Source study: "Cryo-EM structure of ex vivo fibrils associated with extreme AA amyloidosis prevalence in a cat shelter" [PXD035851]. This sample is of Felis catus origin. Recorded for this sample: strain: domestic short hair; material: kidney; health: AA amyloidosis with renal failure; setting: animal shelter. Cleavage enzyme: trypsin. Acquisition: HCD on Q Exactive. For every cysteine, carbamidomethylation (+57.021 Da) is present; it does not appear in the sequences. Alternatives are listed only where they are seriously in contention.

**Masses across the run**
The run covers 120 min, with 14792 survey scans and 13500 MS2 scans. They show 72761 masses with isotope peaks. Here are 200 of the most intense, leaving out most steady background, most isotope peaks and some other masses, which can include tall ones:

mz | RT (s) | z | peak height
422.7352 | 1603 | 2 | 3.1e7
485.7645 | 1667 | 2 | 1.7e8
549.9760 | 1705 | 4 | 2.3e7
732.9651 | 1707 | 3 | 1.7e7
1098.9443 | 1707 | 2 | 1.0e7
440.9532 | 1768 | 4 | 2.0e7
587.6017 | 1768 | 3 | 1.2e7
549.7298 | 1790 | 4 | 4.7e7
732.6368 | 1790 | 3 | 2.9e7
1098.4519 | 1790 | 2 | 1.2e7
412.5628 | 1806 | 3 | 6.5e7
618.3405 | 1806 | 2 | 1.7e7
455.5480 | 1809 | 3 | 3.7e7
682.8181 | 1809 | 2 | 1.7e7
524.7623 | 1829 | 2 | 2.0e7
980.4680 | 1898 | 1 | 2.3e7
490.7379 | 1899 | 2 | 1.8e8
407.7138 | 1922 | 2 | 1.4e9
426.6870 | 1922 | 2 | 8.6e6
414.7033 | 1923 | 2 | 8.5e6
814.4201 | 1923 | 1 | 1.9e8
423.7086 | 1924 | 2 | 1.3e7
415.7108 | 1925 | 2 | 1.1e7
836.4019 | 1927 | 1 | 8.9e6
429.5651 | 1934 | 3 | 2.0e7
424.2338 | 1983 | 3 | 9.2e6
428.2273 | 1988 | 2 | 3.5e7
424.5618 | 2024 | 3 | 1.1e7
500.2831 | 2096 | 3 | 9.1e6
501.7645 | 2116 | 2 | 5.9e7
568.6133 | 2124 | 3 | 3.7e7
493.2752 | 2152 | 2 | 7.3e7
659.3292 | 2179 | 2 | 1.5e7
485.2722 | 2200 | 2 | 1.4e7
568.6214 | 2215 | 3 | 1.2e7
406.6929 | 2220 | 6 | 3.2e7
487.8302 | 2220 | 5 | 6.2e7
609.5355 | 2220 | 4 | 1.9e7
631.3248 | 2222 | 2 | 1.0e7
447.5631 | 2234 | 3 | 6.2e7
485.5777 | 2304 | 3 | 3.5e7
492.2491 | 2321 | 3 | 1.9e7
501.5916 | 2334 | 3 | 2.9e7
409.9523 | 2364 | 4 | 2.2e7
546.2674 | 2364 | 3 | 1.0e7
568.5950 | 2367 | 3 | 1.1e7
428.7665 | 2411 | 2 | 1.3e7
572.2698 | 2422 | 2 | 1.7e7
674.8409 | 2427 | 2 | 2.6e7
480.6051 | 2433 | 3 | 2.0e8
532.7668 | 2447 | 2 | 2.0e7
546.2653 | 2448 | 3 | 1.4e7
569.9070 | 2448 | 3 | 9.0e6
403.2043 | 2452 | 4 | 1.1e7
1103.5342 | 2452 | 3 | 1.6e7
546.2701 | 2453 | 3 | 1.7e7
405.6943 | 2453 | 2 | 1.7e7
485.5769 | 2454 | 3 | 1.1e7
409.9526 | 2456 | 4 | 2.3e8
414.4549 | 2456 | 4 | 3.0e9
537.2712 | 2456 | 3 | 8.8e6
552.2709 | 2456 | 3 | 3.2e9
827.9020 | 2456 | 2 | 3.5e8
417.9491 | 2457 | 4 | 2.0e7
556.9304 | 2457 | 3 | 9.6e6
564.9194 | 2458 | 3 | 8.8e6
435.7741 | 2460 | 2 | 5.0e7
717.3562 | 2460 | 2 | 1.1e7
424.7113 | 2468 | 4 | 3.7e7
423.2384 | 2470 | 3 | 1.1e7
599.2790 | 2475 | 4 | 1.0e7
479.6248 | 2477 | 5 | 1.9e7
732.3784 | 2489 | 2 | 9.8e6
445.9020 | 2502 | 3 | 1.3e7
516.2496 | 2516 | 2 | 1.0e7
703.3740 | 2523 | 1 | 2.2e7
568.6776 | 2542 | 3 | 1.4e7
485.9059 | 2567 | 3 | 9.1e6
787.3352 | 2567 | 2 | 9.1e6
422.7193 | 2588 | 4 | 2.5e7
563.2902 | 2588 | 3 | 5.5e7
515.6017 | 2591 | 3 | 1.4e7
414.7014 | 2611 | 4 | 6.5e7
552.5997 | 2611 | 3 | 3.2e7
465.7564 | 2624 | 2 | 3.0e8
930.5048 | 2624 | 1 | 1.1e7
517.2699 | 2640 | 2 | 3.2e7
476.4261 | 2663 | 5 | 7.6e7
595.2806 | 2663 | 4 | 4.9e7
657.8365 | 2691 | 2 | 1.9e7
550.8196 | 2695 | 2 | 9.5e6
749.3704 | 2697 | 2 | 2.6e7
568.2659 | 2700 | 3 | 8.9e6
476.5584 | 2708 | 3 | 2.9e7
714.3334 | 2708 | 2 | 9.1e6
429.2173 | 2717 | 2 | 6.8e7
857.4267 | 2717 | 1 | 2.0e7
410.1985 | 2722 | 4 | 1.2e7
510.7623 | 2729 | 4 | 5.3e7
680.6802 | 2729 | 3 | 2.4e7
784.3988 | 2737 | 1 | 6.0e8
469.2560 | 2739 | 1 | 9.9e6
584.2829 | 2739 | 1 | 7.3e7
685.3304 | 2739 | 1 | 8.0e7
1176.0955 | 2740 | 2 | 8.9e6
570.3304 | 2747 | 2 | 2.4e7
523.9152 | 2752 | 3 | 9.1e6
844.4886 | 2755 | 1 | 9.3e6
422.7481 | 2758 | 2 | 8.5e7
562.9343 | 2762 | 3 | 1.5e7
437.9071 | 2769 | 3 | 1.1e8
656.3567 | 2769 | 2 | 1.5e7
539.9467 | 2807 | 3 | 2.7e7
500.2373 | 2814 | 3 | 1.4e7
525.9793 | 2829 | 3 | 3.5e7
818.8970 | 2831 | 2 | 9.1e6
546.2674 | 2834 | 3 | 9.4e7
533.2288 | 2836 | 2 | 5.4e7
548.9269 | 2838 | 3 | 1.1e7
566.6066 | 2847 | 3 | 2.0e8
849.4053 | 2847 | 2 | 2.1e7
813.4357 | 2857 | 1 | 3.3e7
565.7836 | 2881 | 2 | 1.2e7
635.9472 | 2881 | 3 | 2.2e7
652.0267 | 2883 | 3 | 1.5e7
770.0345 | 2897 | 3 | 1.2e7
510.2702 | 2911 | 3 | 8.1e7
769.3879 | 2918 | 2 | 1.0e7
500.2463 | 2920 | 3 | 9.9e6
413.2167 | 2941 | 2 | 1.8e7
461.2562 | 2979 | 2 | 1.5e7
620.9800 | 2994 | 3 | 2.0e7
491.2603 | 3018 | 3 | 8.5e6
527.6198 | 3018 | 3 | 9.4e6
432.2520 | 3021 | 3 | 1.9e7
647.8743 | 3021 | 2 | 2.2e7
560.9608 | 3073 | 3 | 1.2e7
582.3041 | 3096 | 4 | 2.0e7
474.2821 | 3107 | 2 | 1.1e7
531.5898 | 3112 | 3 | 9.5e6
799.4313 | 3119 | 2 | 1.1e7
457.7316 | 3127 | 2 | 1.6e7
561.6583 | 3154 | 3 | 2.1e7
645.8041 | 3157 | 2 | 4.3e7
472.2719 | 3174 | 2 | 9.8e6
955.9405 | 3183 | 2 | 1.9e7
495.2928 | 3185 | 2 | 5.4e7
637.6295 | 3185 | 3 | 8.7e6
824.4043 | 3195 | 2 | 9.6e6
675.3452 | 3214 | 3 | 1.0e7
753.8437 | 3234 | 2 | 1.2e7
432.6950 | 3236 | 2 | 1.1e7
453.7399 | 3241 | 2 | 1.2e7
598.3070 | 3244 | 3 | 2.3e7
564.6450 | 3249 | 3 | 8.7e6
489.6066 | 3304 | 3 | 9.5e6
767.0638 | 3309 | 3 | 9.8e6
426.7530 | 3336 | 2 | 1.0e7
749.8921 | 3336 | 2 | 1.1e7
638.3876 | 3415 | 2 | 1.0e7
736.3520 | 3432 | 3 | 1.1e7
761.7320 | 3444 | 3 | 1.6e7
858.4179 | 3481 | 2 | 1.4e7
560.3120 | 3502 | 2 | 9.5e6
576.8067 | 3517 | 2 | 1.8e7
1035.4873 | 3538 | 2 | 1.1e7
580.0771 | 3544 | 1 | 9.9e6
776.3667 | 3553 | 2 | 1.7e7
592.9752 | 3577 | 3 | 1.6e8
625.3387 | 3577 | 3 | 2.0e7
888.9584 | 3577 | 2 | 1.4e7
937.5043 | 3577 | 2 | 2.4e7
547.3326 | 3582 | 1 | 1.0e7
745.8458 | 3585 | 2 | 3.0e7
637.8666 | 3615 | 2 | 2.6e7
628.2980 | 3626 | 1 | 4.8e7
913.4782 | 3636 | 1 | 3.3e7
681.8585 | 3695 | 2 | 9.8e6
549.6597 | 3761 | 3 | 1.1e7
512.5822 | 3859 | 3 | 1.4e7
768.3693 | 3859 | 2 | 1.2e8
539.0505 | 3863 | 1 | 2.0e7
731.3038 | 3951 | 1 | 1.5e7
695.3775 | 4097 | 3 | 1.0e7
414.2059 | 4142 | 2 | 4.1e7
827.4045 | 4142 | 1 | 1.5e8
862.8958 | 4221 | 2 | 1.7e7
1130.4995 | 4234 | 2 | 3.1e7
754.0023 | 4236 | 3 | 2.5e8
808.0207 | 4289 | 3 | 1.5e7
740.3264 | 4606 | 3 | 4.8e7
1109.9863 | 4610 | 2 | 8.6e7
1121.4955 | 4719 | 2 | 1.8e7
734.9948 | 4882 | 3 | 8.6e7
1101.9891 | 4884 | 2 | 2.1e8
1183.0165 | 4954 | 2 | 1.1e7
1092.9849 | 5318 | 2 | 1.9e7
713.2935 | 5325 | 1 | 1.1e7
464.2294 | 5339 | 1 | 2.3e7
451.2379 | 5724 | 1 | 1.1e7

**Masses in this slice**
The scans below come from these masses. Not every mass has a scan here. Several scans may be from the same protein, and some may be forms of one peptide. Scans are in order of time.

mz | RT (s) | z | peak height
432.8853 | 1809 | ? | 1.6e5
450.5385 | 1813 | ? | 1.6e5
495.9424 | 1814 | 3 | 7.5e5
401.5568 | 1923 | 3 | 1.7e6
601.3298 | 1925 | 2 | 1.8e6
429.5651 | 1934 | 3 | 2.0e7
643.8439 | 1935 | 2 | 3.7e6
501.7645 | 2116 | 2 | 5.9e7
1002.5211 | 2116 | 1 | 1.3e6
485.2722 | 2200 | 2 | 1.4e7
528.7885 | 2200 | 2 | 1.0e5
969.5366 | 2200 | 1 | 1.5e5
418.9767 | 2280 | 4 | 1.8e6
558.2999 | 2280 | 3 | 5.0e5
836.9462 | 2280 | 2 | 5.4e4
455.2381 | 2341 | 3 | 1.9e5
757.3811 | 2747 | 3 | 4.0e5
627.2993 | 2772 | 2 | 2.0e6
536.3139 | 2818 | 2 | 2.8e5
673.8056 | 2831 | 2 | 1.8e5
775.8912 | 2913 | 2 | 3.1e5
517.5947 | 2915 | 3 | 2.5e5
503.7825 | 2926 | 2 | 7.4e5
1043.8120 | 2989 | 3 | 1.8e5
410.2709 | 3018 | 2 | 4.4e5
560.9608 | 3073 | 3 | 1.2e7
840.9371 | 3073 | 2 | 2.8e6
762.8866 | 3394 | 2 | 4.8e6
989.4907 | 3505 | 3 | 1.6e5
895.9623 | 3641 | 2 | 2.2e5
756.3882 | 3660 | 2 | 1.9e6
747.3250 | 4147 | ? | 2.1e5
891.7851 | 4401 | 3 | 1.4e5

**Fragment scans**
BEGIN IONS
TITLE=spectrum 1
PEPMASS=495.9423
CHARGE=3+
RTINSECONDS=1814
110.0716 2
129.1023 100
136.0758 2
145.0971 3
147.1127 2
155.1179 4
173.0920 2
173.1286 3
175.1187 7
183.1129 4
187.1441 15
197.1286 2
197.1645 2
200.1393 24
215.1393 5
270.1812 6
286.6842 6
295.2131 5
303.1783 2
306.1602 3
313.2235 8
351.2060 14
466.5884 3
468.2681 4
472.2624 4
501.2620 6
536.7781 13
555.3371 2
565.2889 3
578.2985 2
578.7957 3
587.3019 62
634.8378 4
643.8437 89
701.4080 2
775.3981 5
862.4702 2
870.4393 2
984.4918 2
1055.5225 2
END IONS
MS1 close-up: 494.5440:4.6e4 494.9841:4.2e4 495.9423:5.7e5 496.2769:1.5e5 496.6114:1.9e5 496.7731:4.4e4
Peptide: AKITANADELRQR (0.99)
Fragment annotation: internal TA-CO at 145.0971, internal TA at 173.0920, y1+ at 175.1187, b2-NH3+ at 183.1129, internal IT-CO at 187.1441, internal IT-H2O at 197.1286, b2+ at 200.1393, internal IT at 215.1393, y4++ at 286.6842, b3-H2O+ at 295.2131, y2+ at 303.1783, b3+ at 313.2235, y5++ at 351.2060, y12+++ at 472.2624, y8++ at 501.2620, y9++ at 536.7781, y4-NH3+ at 555.3371, y10-H2O++ at 578.2985, y10-H2O++ M+1 at 578.7957, y10++ at 587.3019, y11-H2O++ at 634.8378, y11++ at 643.8437, y5+ at 701.4080, y7-NH3+ at 870.4393, y8-NH3+ at 984.4918, y9-NH3+ at 1055.5225

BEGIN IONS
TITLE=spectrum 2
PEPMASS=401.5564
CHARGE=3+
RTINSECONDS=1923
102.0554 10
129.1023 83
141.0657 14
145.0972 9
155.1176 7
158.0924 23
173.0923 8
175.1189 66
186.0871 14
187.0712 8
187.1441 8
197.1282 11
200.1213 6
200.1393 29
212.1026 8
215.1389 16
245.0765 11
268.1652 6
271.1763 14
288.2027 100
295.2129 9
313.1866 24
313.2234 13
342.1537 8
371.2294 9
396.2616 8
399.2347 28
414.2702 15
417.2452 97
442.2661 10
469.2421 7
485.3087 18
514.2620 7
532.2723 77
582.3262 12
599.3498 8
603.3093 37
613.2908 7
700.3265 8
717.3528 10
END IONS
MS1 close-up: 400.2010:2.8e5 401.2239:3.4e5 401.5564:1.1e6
Peptide: AKITANADELR via the M+1 peak (0.98)
Fragment annotation: immonium E at 102.0554, internal TA-CO at 145.0972, y1-NH3+ at 158.0924, internal TA at 173.0923, y1+ at 175.1189, internal AN at 186.0871, internal AD at 187.0712, internal IT-CO at 187.1441, internal IT-H2O at 197.1282, y3-H2O++ at 200.1213, b2+ at 200.1393, internal IT at 215.1389, internal DE at 245.0765, y2-NH3+ at 271.1763, y2+ at 288.2027, b3-H2O+ at 295.2129, b3+ at 313.2234, b4-H2O+ at 396.2616, y3-H2O+ at 399.2347, b4+ at 414.2702, y3+ at 417.2452, b5+ at 485.3087, y4-H2O+ at 514.2620, y4+ at 532.2723, b6-NH3+ at 582.3262, b6+ at 599.3498, y5+ at 603.3093, y6-NH3+ at 700.3265, y6+ at 717.3528

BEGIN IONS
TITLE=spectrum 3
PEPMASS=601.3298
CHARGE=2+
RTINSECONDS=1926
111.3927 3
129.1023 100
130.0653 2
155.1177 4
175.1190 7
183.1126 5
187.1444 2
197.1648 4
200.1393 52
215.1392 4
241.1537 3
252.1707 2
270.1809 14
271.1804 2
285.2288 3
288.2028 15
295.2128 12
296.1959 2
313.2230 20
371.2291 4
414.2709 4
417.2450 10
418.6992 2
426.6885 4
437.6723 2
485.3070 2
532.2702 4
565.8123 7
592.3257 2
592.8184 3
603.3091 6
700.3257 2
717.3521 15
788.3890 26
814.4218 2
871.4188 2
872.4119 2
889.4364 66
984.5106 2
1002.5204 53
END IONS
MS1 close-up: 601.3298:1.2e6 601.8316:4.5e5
Against scan 1, the neutral mass is about 284.16 Da lighter. Recurring here: that scan's b2+, b3+ and y1+. Shifted by that mass: that scan's y5+ to 417.2450 (y3+ here).
Peptide: AKITANADELR (0.99)
Fragment annotation: y1+ at 175.1190, b2-NH3+ at 183.1126, internal IT-CO at 187.1444, b2+ at 200.1393, internal IT at 215.1392, a3+ at 285.2288, y2+ at 288.2028, b3-H2O+ at 295.2128, b3-NH3+ at 296.1959, b3+ at 313.2230, b4+ at 414.2709, y3+ at 417.2450, b5+ at 485.3070, y4+ at 532.2702, y10++ at 565.8123, p-H2O++ at 592.3257, p-NH3++ at 592.8184, y5+ at 603.3091, y6-NH3+ at 700.3257, y6+ at 717.3521, y7+ at 788.3890, y8-H2O+ at 871.4188, y8-NH3+ at 872.4119, y8+ at 889.4364, y9-H2O+ at 984.5106, y9+ at 1002.5204

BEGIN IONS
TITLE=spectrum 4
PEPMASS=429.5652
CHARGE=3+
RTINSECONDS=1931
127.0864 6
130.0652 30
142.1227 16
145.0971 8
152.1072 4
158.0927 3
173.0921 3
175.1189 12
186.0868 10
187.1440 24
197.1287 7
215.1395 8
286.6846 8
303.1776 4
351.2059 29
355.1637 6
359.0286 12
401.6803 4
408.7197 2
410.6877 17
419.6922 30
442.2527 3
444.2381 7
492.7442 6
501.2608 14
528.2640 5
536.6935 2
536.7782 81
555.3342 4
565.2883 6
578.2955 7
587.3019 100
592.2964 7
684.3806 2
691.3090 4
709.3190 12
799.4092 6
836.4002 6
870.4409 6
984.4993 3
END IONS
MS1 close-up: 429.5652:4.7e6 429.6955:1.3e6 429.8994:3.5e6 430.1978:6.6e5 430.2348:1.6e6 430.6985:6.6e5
Compared with scan 1, the neutral mass is about 199.13 Da lighter. Shared peaks include scan 1's y1+, y2+, y4++, y5++, y8++, y9++ and y10++.
Peptide: ITANADELRQR (0.99)
Fragment annotation: internal TA-CO at 145.0971, y1-NH3+ at 158.0927, internal TA at 173.0921, y1+ at 175.1189, internal AN at 186.0868, a2+ at 187.1440, b2-H2O+ at 197.1287, b2+ at 215.1395, y4++ at 286.6846, y2+ at 303.1776, y5++ at 351.2059, y6++ at 408.7197, y3-NH3+ at 442.2527, y7++ at 444.2381, y8-NH3++ at 492.7442, y8++ at 501.2608, y9-NH3++ at 528.2640, y9++ at 536.7782, y4-NH3+ at 555.3342, y10-H2O++ at 578.2955, y10++ at 587.3019, y5-NH3+ at 684.3806, y6-NH3+ at 799.4092, y7-NH3+ at 870.4409

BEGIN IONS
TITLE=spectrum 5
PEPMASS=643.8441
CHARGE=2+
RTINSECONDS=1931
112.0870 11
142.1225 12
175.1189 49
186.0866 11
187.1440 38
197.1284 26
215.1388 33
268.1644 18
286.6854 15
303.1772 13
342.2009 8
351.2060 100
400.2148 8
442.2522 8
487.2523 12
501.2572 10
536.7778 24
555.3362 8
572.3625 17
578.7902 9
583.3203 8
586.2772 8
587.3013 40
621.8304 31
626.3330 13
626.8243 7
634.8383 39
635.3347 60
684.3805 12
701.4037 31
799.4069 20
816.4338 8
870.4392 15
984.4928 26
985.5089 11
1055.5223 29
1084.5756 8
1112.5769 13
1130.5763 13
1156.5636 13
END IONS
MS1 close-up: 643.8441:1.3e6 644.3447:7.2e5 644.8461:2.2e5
Same neutral mass as scan 4, in a different charge state and at about the same time. The peaks in common include that scan's b2+, y1+, y2+, y5++, y8++, y9++ and y10++.
Peptide: ITANADELRQR (0.99)
Fragment annotation: immonium R-NH3 at 112.0870, y1+ at 175.1189, internal AN at 186.0866, a2+ at 187.1440, b2-H2O+ at 197.1284, b2+ at 215.1388, b3-H2O+ at 268.1644, y2+ at 303.1772, y5-H2O++ at 342.2009, y5++ at 351.2060, b4+ at 400.2148, y3-NH3+ at 442.2522, y8++ at 501.2572, y9++ at 536.7778, y4-NH3+ at 555.3362, y4+ at 572.3625, y10-NH3++ at 578.7902, b6+ at 586.2772, y10++ at 587.3013, p-H2O++ at 634.8383, p-NH3++ at 635.3347, y5-NH3+ at 684.3805, y5+ at 701.4037, y6-NH3+ at 799.4069, y6+ at 816.4338, y7-NH3+ at 870.4392, y9-NH3+ at 1055.5223, a10+ at 1084.5756, b10+ at 1112.5769, y10-NH3+ at 1156.5636

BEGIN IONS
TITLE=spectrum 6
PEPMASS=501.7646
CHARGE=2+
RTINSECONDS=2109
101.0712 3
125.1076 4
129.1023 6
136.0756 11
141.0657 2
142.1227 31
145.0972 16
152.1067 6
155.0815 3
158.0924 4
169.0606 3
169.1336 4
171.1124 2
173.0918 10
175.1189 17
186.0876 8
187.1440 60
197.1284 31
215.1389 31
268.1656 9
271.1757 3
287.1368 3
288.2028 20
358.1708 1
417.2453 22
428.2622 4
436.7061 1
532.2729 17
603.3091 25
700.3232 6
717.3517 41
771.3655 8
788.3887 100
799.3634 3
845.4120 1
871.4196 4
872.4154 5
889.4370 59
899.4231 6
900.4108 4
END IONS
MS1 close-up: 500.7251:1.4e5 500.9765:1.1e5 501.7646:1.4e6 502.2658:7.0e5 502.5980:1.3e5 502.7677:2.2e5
Relative to scan 3, the neutral mass is about 199.13 Da lighter. Shared peaks include that scan's y1+, y2+, y3+, y4+, y5+, y6+, y7+ and y8+. Moved by the same mass: that scan's b4+ to 215.1389 (b2+ here).
Peptide: ITANADELR (0.99)
Fragment annotation: internal TA-CO at 145.0972, internal TA-H2O at 155.0815, y1-NH3+ at 158.0924, internal TA at 173.0918, y1+ at 175.1189, internal AN at 186.0876, a2+ at 187.1440, b2-H2O+ at 197.1284, b2+ at 215.1389, b3-H2O+ at 268.1656, y2-NH3+ at 271.1757, internal TAN at 287.1368, y2+ at 288.2028, internal TANA at 358.1708, y3+ at 417.2453, y8-NH3++ at 436.7061, y4+ at 532.2729, y5+ at 603.3091, y6-NH3+ at 700.3232, y6+ at 717.3517, y7-NH3+ at 771.3655, y7+ at 788.3887, y8-H2O+ at 871.4196, y8-NH3+ at 872.4154, y8+ at 889.4370

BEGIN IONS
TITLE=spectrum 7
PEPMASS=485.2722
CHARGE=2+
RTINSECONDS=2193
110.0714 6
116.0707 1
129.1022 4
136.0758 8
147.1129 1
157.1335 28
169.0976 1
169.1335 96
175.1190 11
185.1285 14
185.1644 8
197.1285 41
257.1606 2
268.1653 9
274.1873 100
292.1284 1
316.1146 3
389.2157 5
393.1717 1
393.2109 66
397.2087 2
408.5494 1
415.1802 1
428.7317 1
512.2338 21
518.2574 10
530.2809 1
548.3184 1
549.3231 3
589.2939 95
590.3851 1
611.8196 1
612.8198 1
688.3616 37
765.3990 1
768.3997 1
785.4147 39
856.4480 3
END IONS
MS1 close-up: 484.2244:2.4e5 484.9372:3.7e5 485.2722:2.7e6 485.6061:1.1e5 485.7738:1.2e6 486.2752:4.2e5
Peptide: LAPVAEDVR (0.99)
Fragment annotation: a2+ at 157.1335, internal AP at 169.0976, internal PV-CO at 169.1335, y1+ at 175.1190, b2+ at 185.1285, internal PV at 197.1285, y2-NH3+ at 257.1606, internal APV at 268.1653, y2+ at 274.1873, internal AED at 316.1146, y3+ at 389.2157, y7++ at 393.2109, internal PVAE at 397.2087, internal VAED at 415.1802, y8++ at 428.7317, internal PVAED at 512.2338, y4+ at 518.2574, y5+ at 589.2939, y6+ at 688.3616, y7+ at 785.4147, y8+ at 856.4480

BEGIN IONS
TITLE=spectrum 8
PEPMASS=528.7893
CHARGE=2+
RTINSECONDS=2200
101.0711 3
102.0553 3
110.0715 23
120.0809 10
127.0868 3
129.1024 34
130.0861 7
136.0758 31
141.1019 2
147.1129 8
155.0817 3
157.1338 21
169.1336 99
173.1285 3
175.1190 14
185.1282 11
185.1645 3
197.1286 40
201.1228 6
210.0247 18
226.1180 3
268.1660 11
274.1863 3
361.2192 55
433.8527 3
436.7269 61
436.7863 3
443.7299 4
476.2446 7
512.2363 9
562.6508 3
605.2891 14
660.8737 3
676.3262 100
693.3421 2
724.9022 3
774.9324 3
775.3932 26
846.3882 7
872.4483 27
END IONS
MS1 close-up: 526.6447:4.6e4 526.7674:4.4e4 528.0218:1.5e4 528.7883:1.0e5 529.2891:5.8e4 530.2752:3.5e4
Against scan 7, the neutral mass is about 87.03 Da heavier. The peaks in common include scan 7's b2+. Moved by the same mass: that scan's y2+ to 361.2192 (y3+ here), y3+ to 476.2446 (y4+ here), y4+ to 605.2891 (y5+ here), y5+ to 676.3262 (y6+ here), y6+ to 775.3932 (y7+ here).
Peptide: LAPVAEDVRS (0.99)
Fragment annotation: immonium E at 102.0553, a2+ at 157.1338, internal PV-CO at 169.1336, b2+ at 185.1282, internal PV at 197.1286, internal APV at 268.1660, y3+ at 361.2192, y8++ at 436.7269, y4+ at 476.2446, internal PVAED at 512.2363, y5+ at 605.2891, y6+ at 676.3262, y7+ at 775.3932, y8+ at 872.4483

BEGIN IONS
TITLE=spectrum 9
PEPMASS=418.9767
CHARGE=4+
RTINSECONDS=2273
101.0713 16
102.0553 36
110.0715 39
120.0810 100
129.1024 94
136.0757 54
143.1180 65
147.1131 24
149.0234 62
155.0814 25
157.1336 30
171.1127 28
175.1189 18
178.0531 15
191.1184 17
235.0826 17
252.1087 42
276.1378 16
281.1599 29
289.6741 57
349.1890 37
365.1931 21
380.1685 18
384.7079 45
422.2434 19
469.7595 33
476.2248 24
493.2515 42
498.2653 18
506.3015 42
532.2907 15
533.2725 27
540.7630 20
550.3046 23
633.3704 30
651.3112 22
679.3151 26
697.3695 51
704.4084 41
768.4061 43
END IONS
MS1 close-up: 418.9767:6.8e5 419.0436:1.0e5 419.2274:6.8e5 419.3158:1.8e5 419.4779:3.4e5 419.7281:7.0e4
Peptide: LNHQLEGLAFQM[+15.9949]KK (0.99)
Fragment annotation: immonium Q at 101.0713, immonium E at 102.0553, immonium H at 110.0715, immonium F at 120.0810, y1-H2O+ at 129.1024, y1+ at 147.1131, y5++ at 349.1890, b3+ at 365.1931, internal NHQ at 380.1685, y6++ at 384.7079, y3+ at 422.2434, y8++ at 469.7595, b4-NH3+ at 476.2248, b4+ at 493.2515, y4-H2O+ at 532.2907, y4-NH3+ at 533.2725, y4+ at 550.3046, y5-CH4SO+ at 633.3704, y5+ at 697.3695, y6-CH4SO+ at 704.4084, y6+ at 768.4061

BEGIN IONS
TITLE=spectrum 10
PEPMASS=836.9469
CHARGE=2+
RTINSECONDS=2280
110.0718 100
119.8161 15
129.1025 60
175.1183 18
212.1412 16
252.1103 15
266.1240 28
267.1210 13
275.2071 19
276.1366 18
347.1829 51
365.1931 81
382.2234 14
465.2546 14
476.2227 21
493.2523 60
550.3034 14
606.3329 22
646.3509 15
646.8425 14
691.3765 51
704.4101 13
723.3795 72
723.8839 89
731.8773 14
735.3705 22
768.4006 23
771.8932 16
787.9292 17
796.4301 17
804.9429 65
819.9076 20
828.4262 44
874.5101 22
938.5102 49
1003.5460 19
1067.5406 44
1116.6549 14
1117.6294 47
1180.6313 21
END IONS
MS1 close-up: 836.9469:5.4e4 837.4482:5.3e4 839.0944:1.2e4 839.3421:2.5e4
The same neutral mass as scan 9, at another charge and at about the same time. Shared peaks include scan 9's b3+, b4+, y4+ and y6+.
Peptide: LNHQLEGLAFQM[+15.9949]KK (0.99)
Fragment annotation: immonium H at 110.0718, y1-H2O+ at 129.1025, internal NH at 252.1103, internal HQ at 266.1240, y2+ at 275.2071, internal M[+15.9949]K at 276.1366, b3-H2O+ at 347.1829, b3+ at 365.1931, a4+ at 465.2546, b4-NH3+ at 476.2227, b4+ at 493.2523, y4+ at 550.3034, b5+ at 606.3329, y11-NH3++ at 646.3509, y12-CH4SO++ at 691.3765, y6-CH4SO+ at 704.4101, y12++ at 723.3795, y12++ M+1 at 723.8839, b6+ at 735.3705, y6+ at 768.4006, y13-NH3++ at 771.8932, p-CH4SO++ at 804.9429, p-NH3++ at 828.4262, y8-CH4SO+ at 874.5101, y8+ at 938.5102, y9+ at 1067.5406, y10+ at 1180.6313

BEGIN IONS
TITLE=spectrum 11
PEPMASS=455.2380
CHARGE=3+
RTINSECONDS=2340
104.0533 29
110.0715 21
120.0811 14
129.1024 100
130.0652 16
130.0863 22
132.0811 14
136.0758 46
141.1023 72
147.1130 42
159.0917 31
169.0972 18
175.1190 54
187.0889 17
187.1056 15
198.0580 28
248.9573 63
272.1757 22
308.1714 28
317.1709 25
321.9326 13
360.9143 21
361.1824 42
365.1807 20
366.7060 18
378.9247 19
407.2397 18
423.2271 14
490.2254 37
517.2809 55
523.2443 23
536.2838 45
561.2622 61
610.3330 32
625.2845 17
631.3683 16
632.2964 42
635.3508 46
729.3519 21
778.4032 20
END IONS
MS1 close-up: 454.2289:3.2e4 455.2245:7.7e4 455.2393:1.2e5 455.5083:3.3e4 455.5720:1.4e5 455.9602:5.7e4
Peptide: GIHVEVPAAEADR (0.99)
Fragment annotation: immonium H at 110.0715, y1+ at 175.1190, b3+ at 308.1714, y3+ at 361.1824, y7++ at 365.1807, b7++ at 366.7060, b4+ at 407.2397, y4+ at 490.2254, b5+ at 536.2838, y5+ at 561.2622, y6+ at 632.2964, b6+ at 635.3508, y7+ at 729.3519

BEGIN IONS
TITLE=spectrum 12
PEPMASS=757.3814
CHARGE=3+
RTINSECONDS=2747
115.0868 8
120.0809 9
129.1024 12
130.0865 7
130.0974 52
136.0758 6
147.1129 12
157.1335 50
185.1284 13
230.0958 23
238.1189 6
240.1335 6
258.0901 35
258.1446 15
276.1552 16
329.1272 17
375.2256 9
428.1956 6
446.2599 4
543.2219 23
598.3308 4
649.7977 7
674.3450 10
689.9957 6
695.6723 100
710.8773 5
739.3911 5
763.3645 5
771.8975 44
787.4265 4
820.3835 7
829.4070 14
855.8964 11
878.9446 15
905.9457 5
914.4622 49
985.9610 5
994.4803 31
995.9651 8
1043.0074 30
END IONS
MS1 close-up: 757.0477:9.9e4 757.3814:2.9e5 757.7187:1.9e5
Peptide: ALPCAVDVRDEQQINNAVEK via the M+1 peak (0.99)
Fragment annotation: y1-H2O+ at 129.1024, y1-NH3+ at 130.0865, y1+ at 147.1129, a2+ at 157.1335, b2+ at 185.1284, internal PC-CO at 230.0958, internal PC at 258.0901, y2-H2O+ at 258.1446, y2+ at 276.1552, internal PCA at 329.1272, y3+ at 375.2256, internal PCAV at 428.1956, y4+ at 446.2599, internal PCAVD at 543.2219, y6+ at 674.3450, y18+++ at 695.6723, y13++ at 771.8975, y7+ at 787.4265, y14++ at 829.4070, y15++ at 878.9446, y16-NH3++ at 905.9457, y16++ at 914.4622, y17-NH3++ at 985.9610, y17++ at 994.4803, y18++ at 1043.0074

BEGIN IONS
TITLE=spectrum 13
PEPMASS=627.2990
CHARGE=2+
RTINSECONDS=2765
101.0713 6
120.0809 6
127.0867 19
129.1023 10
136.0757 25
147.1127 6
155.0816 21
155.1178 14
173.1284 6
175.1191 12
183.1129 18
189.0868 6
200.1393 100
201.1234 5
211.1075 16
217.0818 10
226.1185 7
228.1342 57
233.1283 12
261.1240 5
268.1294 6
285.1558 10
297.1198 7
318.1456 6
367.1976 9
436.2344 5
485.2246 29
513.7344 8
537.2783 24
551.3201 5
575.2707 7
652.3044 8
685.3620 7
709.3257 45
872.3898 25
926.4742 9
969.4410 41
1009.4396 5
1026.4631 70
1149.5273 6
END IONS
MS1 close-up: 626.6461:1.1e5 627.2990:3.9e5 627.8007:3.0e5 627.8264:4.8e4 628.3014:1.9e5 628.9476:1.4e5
Peptide: NLGPYGDTFNR (0.99)
Fragment annotation: immonium F at 120.0809, internal GP-CO at 127.0867, immonium Y at 136.0757, internal GP at 155.0816, y1+ at 175.1191, internal DT-CO at 189.0868, a2+ at 200.1393, b2-NH3+ at 211.1075, internal DT at 217.0818, b2+ at 228.1342, internal PY-CO at 233.1283, internal PY at 261.1240, b3-NH3+ at 268.1294, b3+ at 285.1558, y5-NH3++ at 318.1456, y3+ at 436.2344, y8++ at 485.2246, y9++ at 513.7344, y4+ at 537.2783, y5+ at 652.3044, y6+ at 709.3257, y7+ at 872.3898, y8+ at 969.4410, y9-NH3+ at 1009.4396, y9+ at 1026.4631

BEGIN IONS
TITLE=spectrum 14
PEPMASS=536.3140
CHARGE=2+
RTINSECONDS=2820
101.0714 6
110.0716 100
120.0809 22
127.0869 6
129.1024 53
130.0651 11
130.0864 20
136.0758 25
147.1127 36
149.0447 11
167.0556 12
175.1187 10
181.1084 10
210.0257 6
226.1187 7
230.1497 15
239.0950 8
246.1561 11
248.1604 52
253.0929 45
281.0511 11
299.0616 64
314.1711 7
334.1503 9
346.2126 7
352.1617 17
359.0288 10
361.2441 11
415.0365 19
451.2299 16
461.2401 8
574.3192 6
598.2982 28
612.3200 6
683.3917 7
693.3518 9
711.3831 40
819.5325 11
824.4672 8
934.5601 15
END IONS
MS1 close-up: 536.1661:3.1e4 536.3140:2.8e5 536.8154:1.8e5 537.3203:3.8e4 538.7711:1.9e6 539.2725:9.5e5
Peptide: HDVVFLITK (0.99)
Fragment annotation: immonium H at 110.0716, immonium F at 120.0809, y1-H2O+ at 129.1024, y1-NH3+ at 130.0864, y1+ at 147.1127, b4++ at 226.1187, y2-H2O+ at 230.1497, y2+ at 248.1604, b2+ at 253.0929, internal DVV at 314.1711, b3-H2O+ at 334.1503, internal VVF at 346.2126, b3+ at 352.1617, y3+ at 361.2441, b4+ at 451.2299, internal DVVF at 461.2401, b5+ at 598.2982, a6+ at 683.3917, b6+ at 711.3831, y7+ at 819.5325, b7+ at 824.4672, y8+ at 934.5601

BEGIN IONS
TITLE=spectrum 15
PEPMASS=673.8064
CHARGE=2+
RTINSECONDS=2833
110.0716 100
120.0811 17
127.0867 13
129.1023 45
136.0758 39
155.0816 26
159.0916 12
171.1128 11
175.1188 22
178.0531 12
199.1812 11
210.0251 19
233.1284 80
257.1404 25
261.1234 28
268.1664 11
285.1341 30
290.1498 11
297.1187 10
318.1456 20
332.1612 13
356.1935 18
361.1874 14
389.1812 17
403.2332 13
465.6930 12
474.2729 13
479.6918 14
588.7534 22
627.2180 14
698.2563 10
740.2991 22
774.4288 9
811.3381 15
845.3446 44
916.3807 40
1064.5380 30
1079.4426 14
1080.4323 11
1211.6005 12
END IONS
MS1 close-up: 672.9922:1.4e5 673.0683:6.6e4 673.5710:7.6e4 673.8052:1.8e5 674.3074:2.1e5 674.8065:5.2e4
Peptide: LGPYAGGMEDHLS (0.90)
Fragment annotation: immonium H at 110.0716, immonium Y at 136.0758, b2+ at 171.1128, b3+ at 268.1664, internal GPY at 318.1456, internal PYA at 332.1612, y3+ at 356.1935, internal GPYA at 389.1812, y11++ at 588.7534, y8+ at 845.3446, y9+ at 916.3807, y10+ at 1079.4426

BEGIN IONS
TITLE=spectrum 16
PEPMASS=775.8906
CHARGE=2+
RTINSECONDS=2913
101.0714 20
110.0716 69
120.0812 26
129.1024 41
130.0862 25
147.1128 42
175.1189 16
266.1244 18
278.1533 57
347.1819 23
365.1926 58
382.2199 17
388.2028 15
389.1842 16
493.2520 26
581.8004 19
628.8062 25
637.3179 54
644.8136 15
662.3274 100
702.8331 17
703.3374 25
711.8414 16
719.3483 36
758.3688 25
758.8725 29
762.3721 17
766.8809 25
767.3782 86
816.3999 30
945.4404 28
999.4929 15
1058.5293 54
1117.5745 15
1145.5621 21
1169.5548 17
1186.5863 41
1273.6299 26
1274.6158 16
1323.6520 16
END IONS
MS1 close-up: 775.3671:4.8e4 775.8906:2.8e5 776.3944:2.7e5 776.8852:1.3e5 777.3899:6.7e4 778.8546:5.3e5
Against scan 9, this peptide measures about 122.11 Da lighter. Recurring here: scan 9's b3+, b4+ and y1+.
Peptide: LNHQLEGLAFQMK with a sodium ion in place of a proton (+21.982 Da); the site is not settled (0.90)
Fragment annotation: immonium Q at 101.0714, immonium H at 110.0716, immonium F at 120.0812, y1-H2O+ at 129.1024, y1-NH3+ at 130.0862, y1+ at 147.1128, internal HQ at 266.1244, y2+ at 278.1533, b3-H2O+ at 347.1819, b3+ at 365.1926, y3-H2O+ at 388.2028, y3-NH3+ at 389.1842, b4+ at 493.2520, b11-NH3++ at 628.8062, b11++ at 637.3179, y11++ at 662.3274, b12++ at 702.8331, b12++ M+1 at 703.3374, y12++ at 719.3483, p-H2O++ at 766.8809, p-NH3++ at 767.3782, y8+ at 945.4404, y9+ at 1058.5293, a10+ at 1117.5745, b10+ at 1145.5621, y10-NH3+ at 1169.5548, y10+ at 1186.5863, b11+ at 1273.6299, y11+ at 1323.6520

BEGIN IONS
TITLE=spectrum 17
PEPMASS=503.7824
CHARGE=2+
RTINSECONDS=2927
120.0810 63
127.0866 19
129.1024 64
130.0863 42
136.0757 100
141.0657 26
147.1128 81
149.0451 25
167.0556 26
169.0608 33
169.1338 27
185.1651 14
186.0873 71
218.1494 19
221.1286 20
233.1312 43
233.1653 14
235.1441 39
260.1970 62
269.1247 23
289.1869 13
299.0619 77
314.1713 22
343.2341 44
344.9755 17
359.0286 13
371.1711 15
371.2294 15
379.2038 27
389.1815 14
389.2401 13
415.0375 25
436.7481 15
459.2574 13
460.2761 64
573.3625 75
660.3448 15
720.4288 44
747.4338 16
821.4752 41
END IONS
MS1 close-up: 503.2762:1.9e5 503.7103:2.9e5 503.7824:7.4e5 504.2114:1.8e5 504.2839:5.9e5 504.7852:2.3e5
Peptide: ANTFIAELK (0.99)
Fragment annotation: immonium F at 120.0810, y1-H2O+ at 129.1024, y1-NH3+ at 130.0863, y1+ at 147.1128, b2-NH3+ at 169.0608, b2+ at 186.0873, y2+ at 260.1970, b3-H2O+ at 269.1247, internal IAE at 314.1713, y3-H2O+ at 371.2294, y3+ at 389.2401, y8-H2O++ at 459.2574, y4+ at 460.2761, y5+ at 573.3625, y6+ at 720.4288, y7+ at 821.4752

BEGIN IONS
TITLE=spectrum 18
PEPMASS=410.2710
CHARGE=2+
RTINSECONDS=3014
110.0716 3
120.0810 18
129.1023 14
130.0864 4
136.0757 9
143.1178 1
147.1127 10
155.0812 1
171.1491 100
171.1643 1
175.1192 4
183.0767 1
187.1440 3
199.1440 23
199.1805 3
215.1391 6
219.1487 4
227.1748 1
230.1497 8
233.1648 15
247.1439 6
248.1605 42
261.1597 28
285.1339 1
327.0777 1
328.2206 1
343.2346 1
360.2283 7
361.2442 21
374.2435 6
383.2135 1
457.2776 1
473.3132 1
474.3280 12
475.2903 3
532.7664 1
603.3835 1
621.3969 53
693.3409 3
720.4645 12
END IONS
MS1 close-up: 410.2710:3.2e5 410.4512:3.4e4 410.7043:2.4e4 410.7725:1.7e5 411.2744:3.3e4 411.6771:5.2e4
Compared with scan 14, this peptide measures about 252.09 Da lighter. Recurring here: scan 14's y1+, y2+ and y3+. Moved by the same mass: that scan's b4+ to 199.1440 (b2+ here).
Peptide: VVFLITK (0.99)
Fragment annotation: immonium F at 120.0810, y1-H2O+ at 129.1023, y1-NH3+ at 130.0864, y1+ at 147.1127, a2+ at 171.1491, internal IT-CO at 187.1440, b2+ at 199.1440, internal LI-CO at 199.1805, internal IT at 215.1391, internal VF-CO at 219.1487, internal LI at 227.1748, y2-H2O+ at 230.1497, internal FL-CO at 233.1648, internal VF at 247.1439, y2+ at 248.1605, internal FL at 261.1597, internal LIT at 328.2206, y3-H2O+ at 343.2346, internal VFL at 360.2283, y3+ at 361.2442, internal FLI at 374.2435, internal VFLI at 473.3132, y4+ at 474.3280, internal FLIT at 475.2903, y5-H2O+ at 603.3835, y5+ at 621.3969, y6+ at 720.4645

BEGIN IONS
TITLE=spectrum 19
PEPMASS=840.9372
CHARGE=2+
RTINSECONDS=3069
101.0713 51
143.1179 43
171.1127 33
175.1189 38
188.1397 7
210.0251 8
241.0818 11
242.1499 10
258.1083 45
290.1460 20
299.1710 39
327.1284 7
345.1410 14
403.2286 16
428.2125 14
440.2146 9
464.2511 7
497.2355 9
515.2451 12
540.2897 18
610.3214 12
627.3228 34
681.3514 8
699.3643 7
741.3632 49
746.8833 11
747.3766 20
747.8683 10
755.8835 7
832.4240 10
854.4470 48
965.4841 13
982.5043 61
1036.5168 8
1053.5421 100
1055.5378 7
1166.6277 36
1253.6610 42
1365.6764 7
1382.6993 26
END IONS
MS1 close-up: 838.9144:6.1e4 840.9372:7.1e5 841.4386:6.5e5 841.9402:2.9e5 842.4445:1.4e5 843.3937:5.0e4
Peptide: GLQESLAQLNSHLDR (0.99)
Fragment annotation: immonium Q at 101.0713, a2+ at 143.1179, b2+ at 171.1127, y1+ at 175.1189, internal LQ at 242.1499, internal QE at 258.1083, y2+ at 290.1460, b3+ at 299.1710, internal QES-H2O at 327.1284, internal QES at 345.1410, y3+ at 403.2286, b4+ at 428.2125, b5-H2O+ at 497.2355, b5+ at 515.2451, y4+ at 540.2897, b6-H2O+ at 610.3214, y5+ at 627.3228, b7-H2O+ at 681.3514, b7+ at 699.3643, y6+ at 741.3632, y13-H2O++ at 746.8833, y13-NH3++ at 747.3766, y13++ at 755.8835, p-NH3++ at 832.4240, y7+ at 854.4470, y8-NH3+ at 965.4841, y8+ at 982.5043, y9-NH3+ at 1036.5168, y9+ at 1053.5421, y10+ at 1166.6277, y11+ at 1253.6610, y12-NH3+ at 1365.6764, y12+ at 1382.6993

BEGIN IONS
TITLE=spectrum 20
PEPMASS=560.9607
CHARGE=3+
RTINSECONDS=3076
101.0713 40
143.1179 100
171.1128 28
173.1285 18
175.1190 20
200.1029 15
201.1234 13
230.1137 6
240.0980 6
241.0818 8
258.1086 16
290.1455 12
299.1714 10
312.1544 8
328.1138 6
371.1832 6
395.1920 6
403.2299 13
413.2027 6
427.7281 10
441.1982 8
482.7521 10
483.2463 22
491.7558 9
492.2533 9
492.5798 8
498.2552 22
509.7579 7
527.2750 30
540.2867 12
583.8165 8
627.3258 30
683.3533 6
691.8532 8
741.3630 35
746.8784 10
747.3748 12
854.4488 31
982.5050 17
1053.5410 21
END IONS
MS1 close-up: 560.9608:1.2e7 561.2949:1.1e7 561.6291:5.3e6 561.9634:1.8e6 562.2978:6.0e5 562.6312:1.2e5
Same neutral mass as scan 19, at another charge and at about the same time. Shared peaks include that scan's y2+, y3+, y4+, y5+, y6+, y7+, y8+ and y9+.
Peptide: GLQESLAQLNSHLDR (0.99)
Fragment annotation: immonium Q at 101.0713, a2+ at 143.1179, b2+ at 171.1128, internal SL-CO at 173.1285, y1+ at 175.1190, internal AQ at 200.1029, internal SL at 201.1234, internal QE-CO at 230.1137, internal QE-H2O at 240.0980, internal QE at 258.1086, y2+ at 290.1455, b3+ at 299.1714, y6++ at 371.1832, y3+ at 403.2299, y7++ at 427.7281, y8-H2O++ at 482.7521, y8-NH3++ at 483.2463, y8++ at 491.7558, y8++ M+1 at 492.2533, y9++ at 527.2750, y4+ at 540.2867, y10++ at 583.8165, y5+ at 627.3258, y12++ at 691.8532, y6+ at 741.3630, y13-H2O++ at 746.8784, y13-NH3++ at 747.3748, y7+ at 854.4488, y8+ at 982.5050, y9+ at 1053.5410

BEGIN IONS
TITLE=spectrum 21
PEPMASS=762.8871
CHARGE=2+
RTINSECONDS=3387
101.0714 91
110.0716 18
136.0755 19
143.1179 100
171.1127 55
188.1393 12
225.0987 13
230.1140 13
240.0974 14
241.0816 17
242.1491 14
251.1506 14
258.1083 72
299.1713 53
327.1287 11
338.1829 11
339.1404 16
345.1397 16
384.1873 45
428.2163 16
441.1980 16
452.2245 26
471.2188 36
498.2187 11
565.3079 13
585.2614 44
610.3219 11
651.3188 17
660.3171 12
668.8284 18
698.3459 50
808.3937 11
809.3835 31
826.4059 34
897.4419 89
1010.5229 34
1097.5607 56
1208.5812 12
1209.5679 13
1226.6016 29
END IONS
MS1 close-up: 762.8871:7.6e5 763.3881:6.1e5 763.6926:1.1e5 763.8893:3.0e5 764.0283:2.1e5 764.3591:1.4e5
Compared with scan 19, this peptide measures about 156.10 Da lighter. Recurring here: scan 19's b2+, b3+ and b4+. Moved by the same mass: that scan's y4+ to 384.1873 (y3+ here), y5+ to 471.2188 (y4+ here), y6+ to 585.2614 (y5+ here), y7+ to 698.3459 (y6+ here), y8+ to 826.4059 (y7+ here).
Peptide: GLQESLAQLNSHLD (0.99)
Fragment annotation: immonium Q at 101.0714, immonium H at 110.0716, a2+ at 143.1179, b2+ at 171.1127, internal SH at 225.0987, internal QE-CO at 230.1140, internal QE-H2O at 240.0974, internal LQ at 242.1491, internal HL at 251.1506, internal QE at 258.1083, b3+ at 299.1713, internal QES-H2O at 327.1287, internal SHL at 338.1829, internal NSH at 339.1404, internal QES at 345.1397, y3+ at 384.1873, b4+ at 428.2163, internal LNSH at 452.2245, y4+ at 471.2188, b5-NH3+ at 498.2187, y5+ at 585.2614, b6-H2O+ at 610.3219, y12-H2O++ at 668.8284, y6+ at 698.3459, y7-H2O+ at 808.3937, y7-NH3+ at 809.3835, y7+ at 826.4059, y8+ at 897.4419, y9+ at 1010.5229, y10+ at 1097.5607, y11-H2O+ at 1208.5812, y11-NH3+ at 1209.5679, y11+ at 1226.6016

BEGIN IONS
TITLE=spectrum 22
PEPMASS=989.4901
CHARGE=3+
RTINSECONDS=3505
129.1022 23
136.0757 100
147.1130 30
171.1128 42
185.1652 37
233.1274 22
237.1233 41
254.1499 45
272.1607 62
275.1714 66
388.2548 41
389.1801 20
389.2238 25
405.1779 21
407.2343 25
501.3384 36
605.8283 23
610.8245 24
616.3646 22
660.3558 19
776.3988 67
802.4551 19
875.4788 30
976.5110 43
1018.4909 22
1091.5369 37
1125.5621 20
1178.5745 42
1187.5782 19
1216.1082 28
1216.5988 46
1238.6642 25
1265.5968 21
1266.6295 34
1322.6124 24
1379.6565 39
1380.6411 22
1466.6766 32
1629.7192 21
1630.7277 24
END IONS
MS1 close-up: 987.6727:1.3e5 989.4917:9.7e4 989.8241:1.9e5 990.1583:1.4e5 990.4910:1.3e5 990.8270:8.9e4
Peptide: IGTYTGPLQHGIVYSGGSSDTVCDLLGAK (0.99)
Fragment annotation: y1-H2O+ at 129.1022, immonium Y at 136.0757, y1+ at 147.1130, b2+ at 171.1128, b3-H2O+ at 254.1499, b3+ at 272.1607, y3+ at 275.1714, y4+ at 388.2548, y5+ at 501.3384, b12-H2O++ at 610.8245, y6+ at 616.3646, b13-H2O++ at 660.3558, y7+ at 776.3988, y8+ at 875.4788, y9+ at 976.5110, y20++ at 1018.4909, y10+ at 1091.5369, b11+ at 1125.5621, y11+ at 1178.5745, y23++ at 1187.5782, y24++ at 1216.1082, b12+ at 1238.6642, y12+ at 1265.5968, y25++ at 1266.6295, y13+ at 1322.6124, y14+ at 1379.6565, y15+ at 1466.6766, y16+ at 1629.7192, y16+ M+1 at 1630.7277

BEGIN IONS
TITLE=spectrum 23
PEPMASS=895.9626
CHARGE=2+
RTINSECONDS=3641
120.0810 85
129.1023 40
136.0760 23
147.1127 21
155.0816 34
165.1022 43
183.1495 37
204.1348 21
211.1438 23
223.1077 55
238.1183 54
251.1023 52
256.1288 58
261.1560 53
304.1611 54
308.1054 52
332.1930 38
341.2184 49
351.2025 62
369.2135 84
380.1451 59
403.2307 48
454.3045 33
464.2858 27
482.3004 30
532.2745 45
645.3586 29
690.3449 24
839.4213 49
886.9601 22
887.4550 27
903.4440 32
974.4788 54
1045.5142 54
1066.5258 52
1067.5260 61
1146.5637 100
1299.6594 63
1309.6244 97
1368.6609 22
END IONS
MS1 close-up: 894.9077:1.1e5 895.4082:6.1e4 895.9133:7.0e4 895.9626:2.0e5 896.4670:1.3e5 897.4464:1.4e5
Peptide: LPGTIYTAAEEIEAAGGK (0.99)
Fragment annotation: y1-H2O+ at 129.1023, immonium Y at 136.0760, y1+ at 147.1127, internal PG at 155.0816, a2+ at 183.1495, y2+ at 204.1348, b2+ at 211.1438, internal PGT-H2O at 238.1183, internal PGT at 256.1288, y3+ at 261.1560, y4+ at 332.1930, a4+ at 341.2184, b4-H2O+ at 351.2025, b4+ at 369.2135, y5+ at 403.2307, a5+ at 454.3045, b5-H2O+ at 464.2858, b5+ at 482.3004, y6+ at 532.2745, b6+ at 645.3586, y17++ at 839.4213, p-H2O++ at 886.9601, p-NH3++ at 887.4550, y9+ at 903.4440, y10+ at 974.4788, y11+ at 1045.5142, b11+ at 1146.5637, y13+ at 1309.6244

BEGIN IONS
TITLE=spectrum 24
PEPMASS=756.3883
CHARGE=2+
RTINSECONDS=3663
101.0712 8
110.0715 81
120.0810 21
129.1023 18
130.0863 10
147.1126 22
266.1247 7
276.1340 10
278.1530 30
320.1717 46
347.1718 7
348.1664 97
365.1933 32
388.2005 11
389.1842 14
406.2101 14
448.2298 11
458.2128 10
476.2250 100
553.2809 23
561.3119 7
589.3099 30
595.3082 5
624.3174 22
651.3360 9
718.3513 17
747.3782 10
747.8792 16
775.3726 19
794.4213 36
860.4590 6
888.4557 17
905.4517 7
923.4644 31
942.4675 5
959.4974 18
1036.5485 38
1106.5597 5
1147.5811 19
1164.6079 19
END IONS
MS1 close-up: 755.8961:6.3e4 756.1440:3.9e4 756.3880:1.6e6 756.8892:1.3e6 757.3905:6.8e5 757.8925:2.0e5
Against scan 16, the neutral mass is about 39.00 Da lighter. Recurring here: scan 16's y1+ and y2+. Moved by the same mass: scan 16's b10+ to 1106.5597.
Peptide: LN[-17.0265]HQLEGLAFQMK (0.70)
Fragment annotation: immonium Q at 101.0712, immonium H at 110.0715, immonium F at 120.0810, y1-H2O+ at 129.1023, y1-NH3+ at 130.0863, y1+ at 147.1126, internal HQ at 266.1247, internal FQ at 276.1340, y2+ at 278.1530, a3+ at 320.1717, internal AFQ at 347.1718, b3+ at 348.1664, y3-H2O+ at 388.2005, y3-NH3+ at 389.1842, y3+ at 406.2101, a4+ at 448.2298, b4-H2O+ at 458.2128, b4+ at 476.2250, y4+ at 553.2809, a5+ at 561.3119, b5+ at 589.3099, y5+ at 624.3174, y11++ at 651.3360, b6+ at 718.3513, p-H2O++ at 747.3782, p-NH3++ at 747.8792, b7+ at 775.3726, y7+ at 794.4213, a8+ at 860.4590, b8+ at 888.4557, y8-H2O+ at 905.4517, y8+ at 923.4644, b9-NH3+ at 942.4675, b9+ at 959.4974, y9+ at 1036.5485, b10+ at 1106.5597, y10-NH3+ at 1147.5811, y10+ at 1164.6079

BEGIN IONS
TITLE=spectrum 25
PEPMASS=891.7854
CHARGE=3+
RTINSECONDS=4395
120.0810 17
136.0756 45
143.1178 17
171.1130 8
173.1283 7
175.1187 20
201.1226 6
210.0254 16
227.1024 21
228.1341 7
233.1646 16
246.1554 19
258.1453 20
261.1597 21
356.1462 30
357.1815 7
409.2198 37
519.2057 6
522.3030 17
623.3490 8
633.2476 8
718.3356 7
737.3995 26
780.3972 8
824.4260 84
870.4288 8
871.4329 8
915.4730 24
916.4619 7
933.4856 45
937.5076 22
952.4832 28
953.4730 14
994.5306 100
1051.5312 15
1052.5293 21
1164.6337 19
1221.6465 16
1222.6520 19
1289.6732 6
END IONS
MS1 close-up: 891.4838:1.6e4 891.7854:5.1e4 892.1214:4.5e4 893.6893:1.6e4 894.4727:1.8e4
Peptide: unassigned
A peptide near this m/z would explain some peaks: SLGLFGMQVPEEYGGLGLSNTLYAR [z=3] - y1+ at 175.1187, b2+ at 201.1226, y2+ at 246.1554, b3+ at 258.1453, y3+ at 409.2198, y4+ at 522.3030, y5+ at 623.3490, y6+ at 737.3995, y7+ at 824.4260, b9+ at 933.4856, y8+ at 937.5076, y9+ at 994.5306, y11+ at 1164.6337

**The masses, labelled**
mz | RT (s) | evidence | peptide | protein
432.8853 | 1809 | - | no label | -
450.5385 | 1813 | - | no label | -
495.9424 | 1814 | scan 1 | AKITANADELRQR | APOA4
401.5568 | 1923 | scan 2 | AKITANADELR via the M+1 peak | APOA4
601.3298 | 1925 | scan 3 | AKITANADELR | APOA4
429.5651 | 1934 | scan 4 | ITANADELRQR | APOA4
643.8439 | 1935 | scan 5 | ITANADELRQR | APOA4
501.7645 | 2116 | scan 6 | ITANADELR | APOA4
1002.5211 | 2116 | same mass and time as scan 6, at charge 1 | ITANADELR | APOA4
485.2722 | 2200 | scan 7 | LAPVAEDVR | APOA4
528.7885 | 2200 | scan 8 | LAPVAEDVRS | APOA4
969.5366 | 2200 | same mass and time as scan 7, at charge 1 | LAPVAEDVR | APOA4
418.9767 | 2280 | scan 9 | LNHQLEGLAFQM[+15.9949]KK | APOA4
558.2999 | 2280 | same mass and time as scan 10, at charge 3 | LNHQLEGLAFQM[+15.9949]KK | APOA4
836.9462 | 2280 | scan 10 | LNHQLEGLAFQM[+15.9949]KK | APOA4
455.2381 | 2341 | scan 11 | GIHVEVPAAEADR | Etfb
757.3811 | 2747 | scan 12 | ALPCAVDVRDEQQINNAVEK via the M+1 peak | HSDL2
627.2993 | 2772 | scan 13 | NLGPYGDTFNR | APOA4
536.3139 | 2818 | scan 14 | HDVVFLITK | CLTC
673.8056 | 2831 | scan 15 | LGPYAGGMEDHLS | APOA4
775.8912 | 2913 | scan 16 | LNHQLEGLAFQMK + a sodium ion in place of a proton (+21.982 Da) (site open) | APOA4
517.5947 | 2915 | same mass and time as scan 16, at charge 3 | LNHQLEGLAFQMK and a sodium ion in place of a proton (+21.982 Da), position not fixed by the fragments | APOA4
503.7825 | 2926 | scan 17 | ANTFIAELK | MDH2
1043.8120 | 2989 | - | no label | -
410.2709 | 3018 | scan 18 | VVFLITK | CLTC
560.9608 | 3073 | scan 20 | GLQESLAQLNSHLDR | APOA4
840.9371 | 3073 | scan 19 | GLQESLAQLNSHLDR | APOA4
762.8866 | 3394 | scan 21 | GLQESLAQLNSHLD | APOA4
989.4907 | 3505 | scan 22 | IGTYTGPLQHGIVYSGGSSDTVCDLLGAK | NT5C2
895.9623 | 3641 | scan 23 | LPGTIYTAAEEIEAAGGK | HSDL2
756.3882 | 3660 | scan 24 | LN[-17.0265]HQLEGLAFQMK (uncertain) | APOA4, if the peptide is right
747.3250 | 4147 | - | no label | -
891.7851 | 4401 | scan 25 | no label | -

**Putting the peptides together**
- Scans 1, 2, 3, 4, 5, 6, 7, 8, 9, 10, 13, 15, 16, 19, 20 and 21: 12 peptides of Apolipoprotein A-IV (APOA4, M3W955). These scans cover residues 234-247, 254-276, 284-298, 306-316 and 329-341 of its 382 residues. Scan 24 may belong here too.
- Scans 12 and 23: 2 peptides of Hydroxysteroid dehydrogenase-like protein 2 (HSDL2, A0ABI7WWQ2). These scans cover residues 52-89 of its 420 residues.
- Scans 14 and 18: 2 peptides of Clathrin heavy chain (CLTC, A0ABI7Z5T9). These scans cover residues 270-278 of its 1682 residues.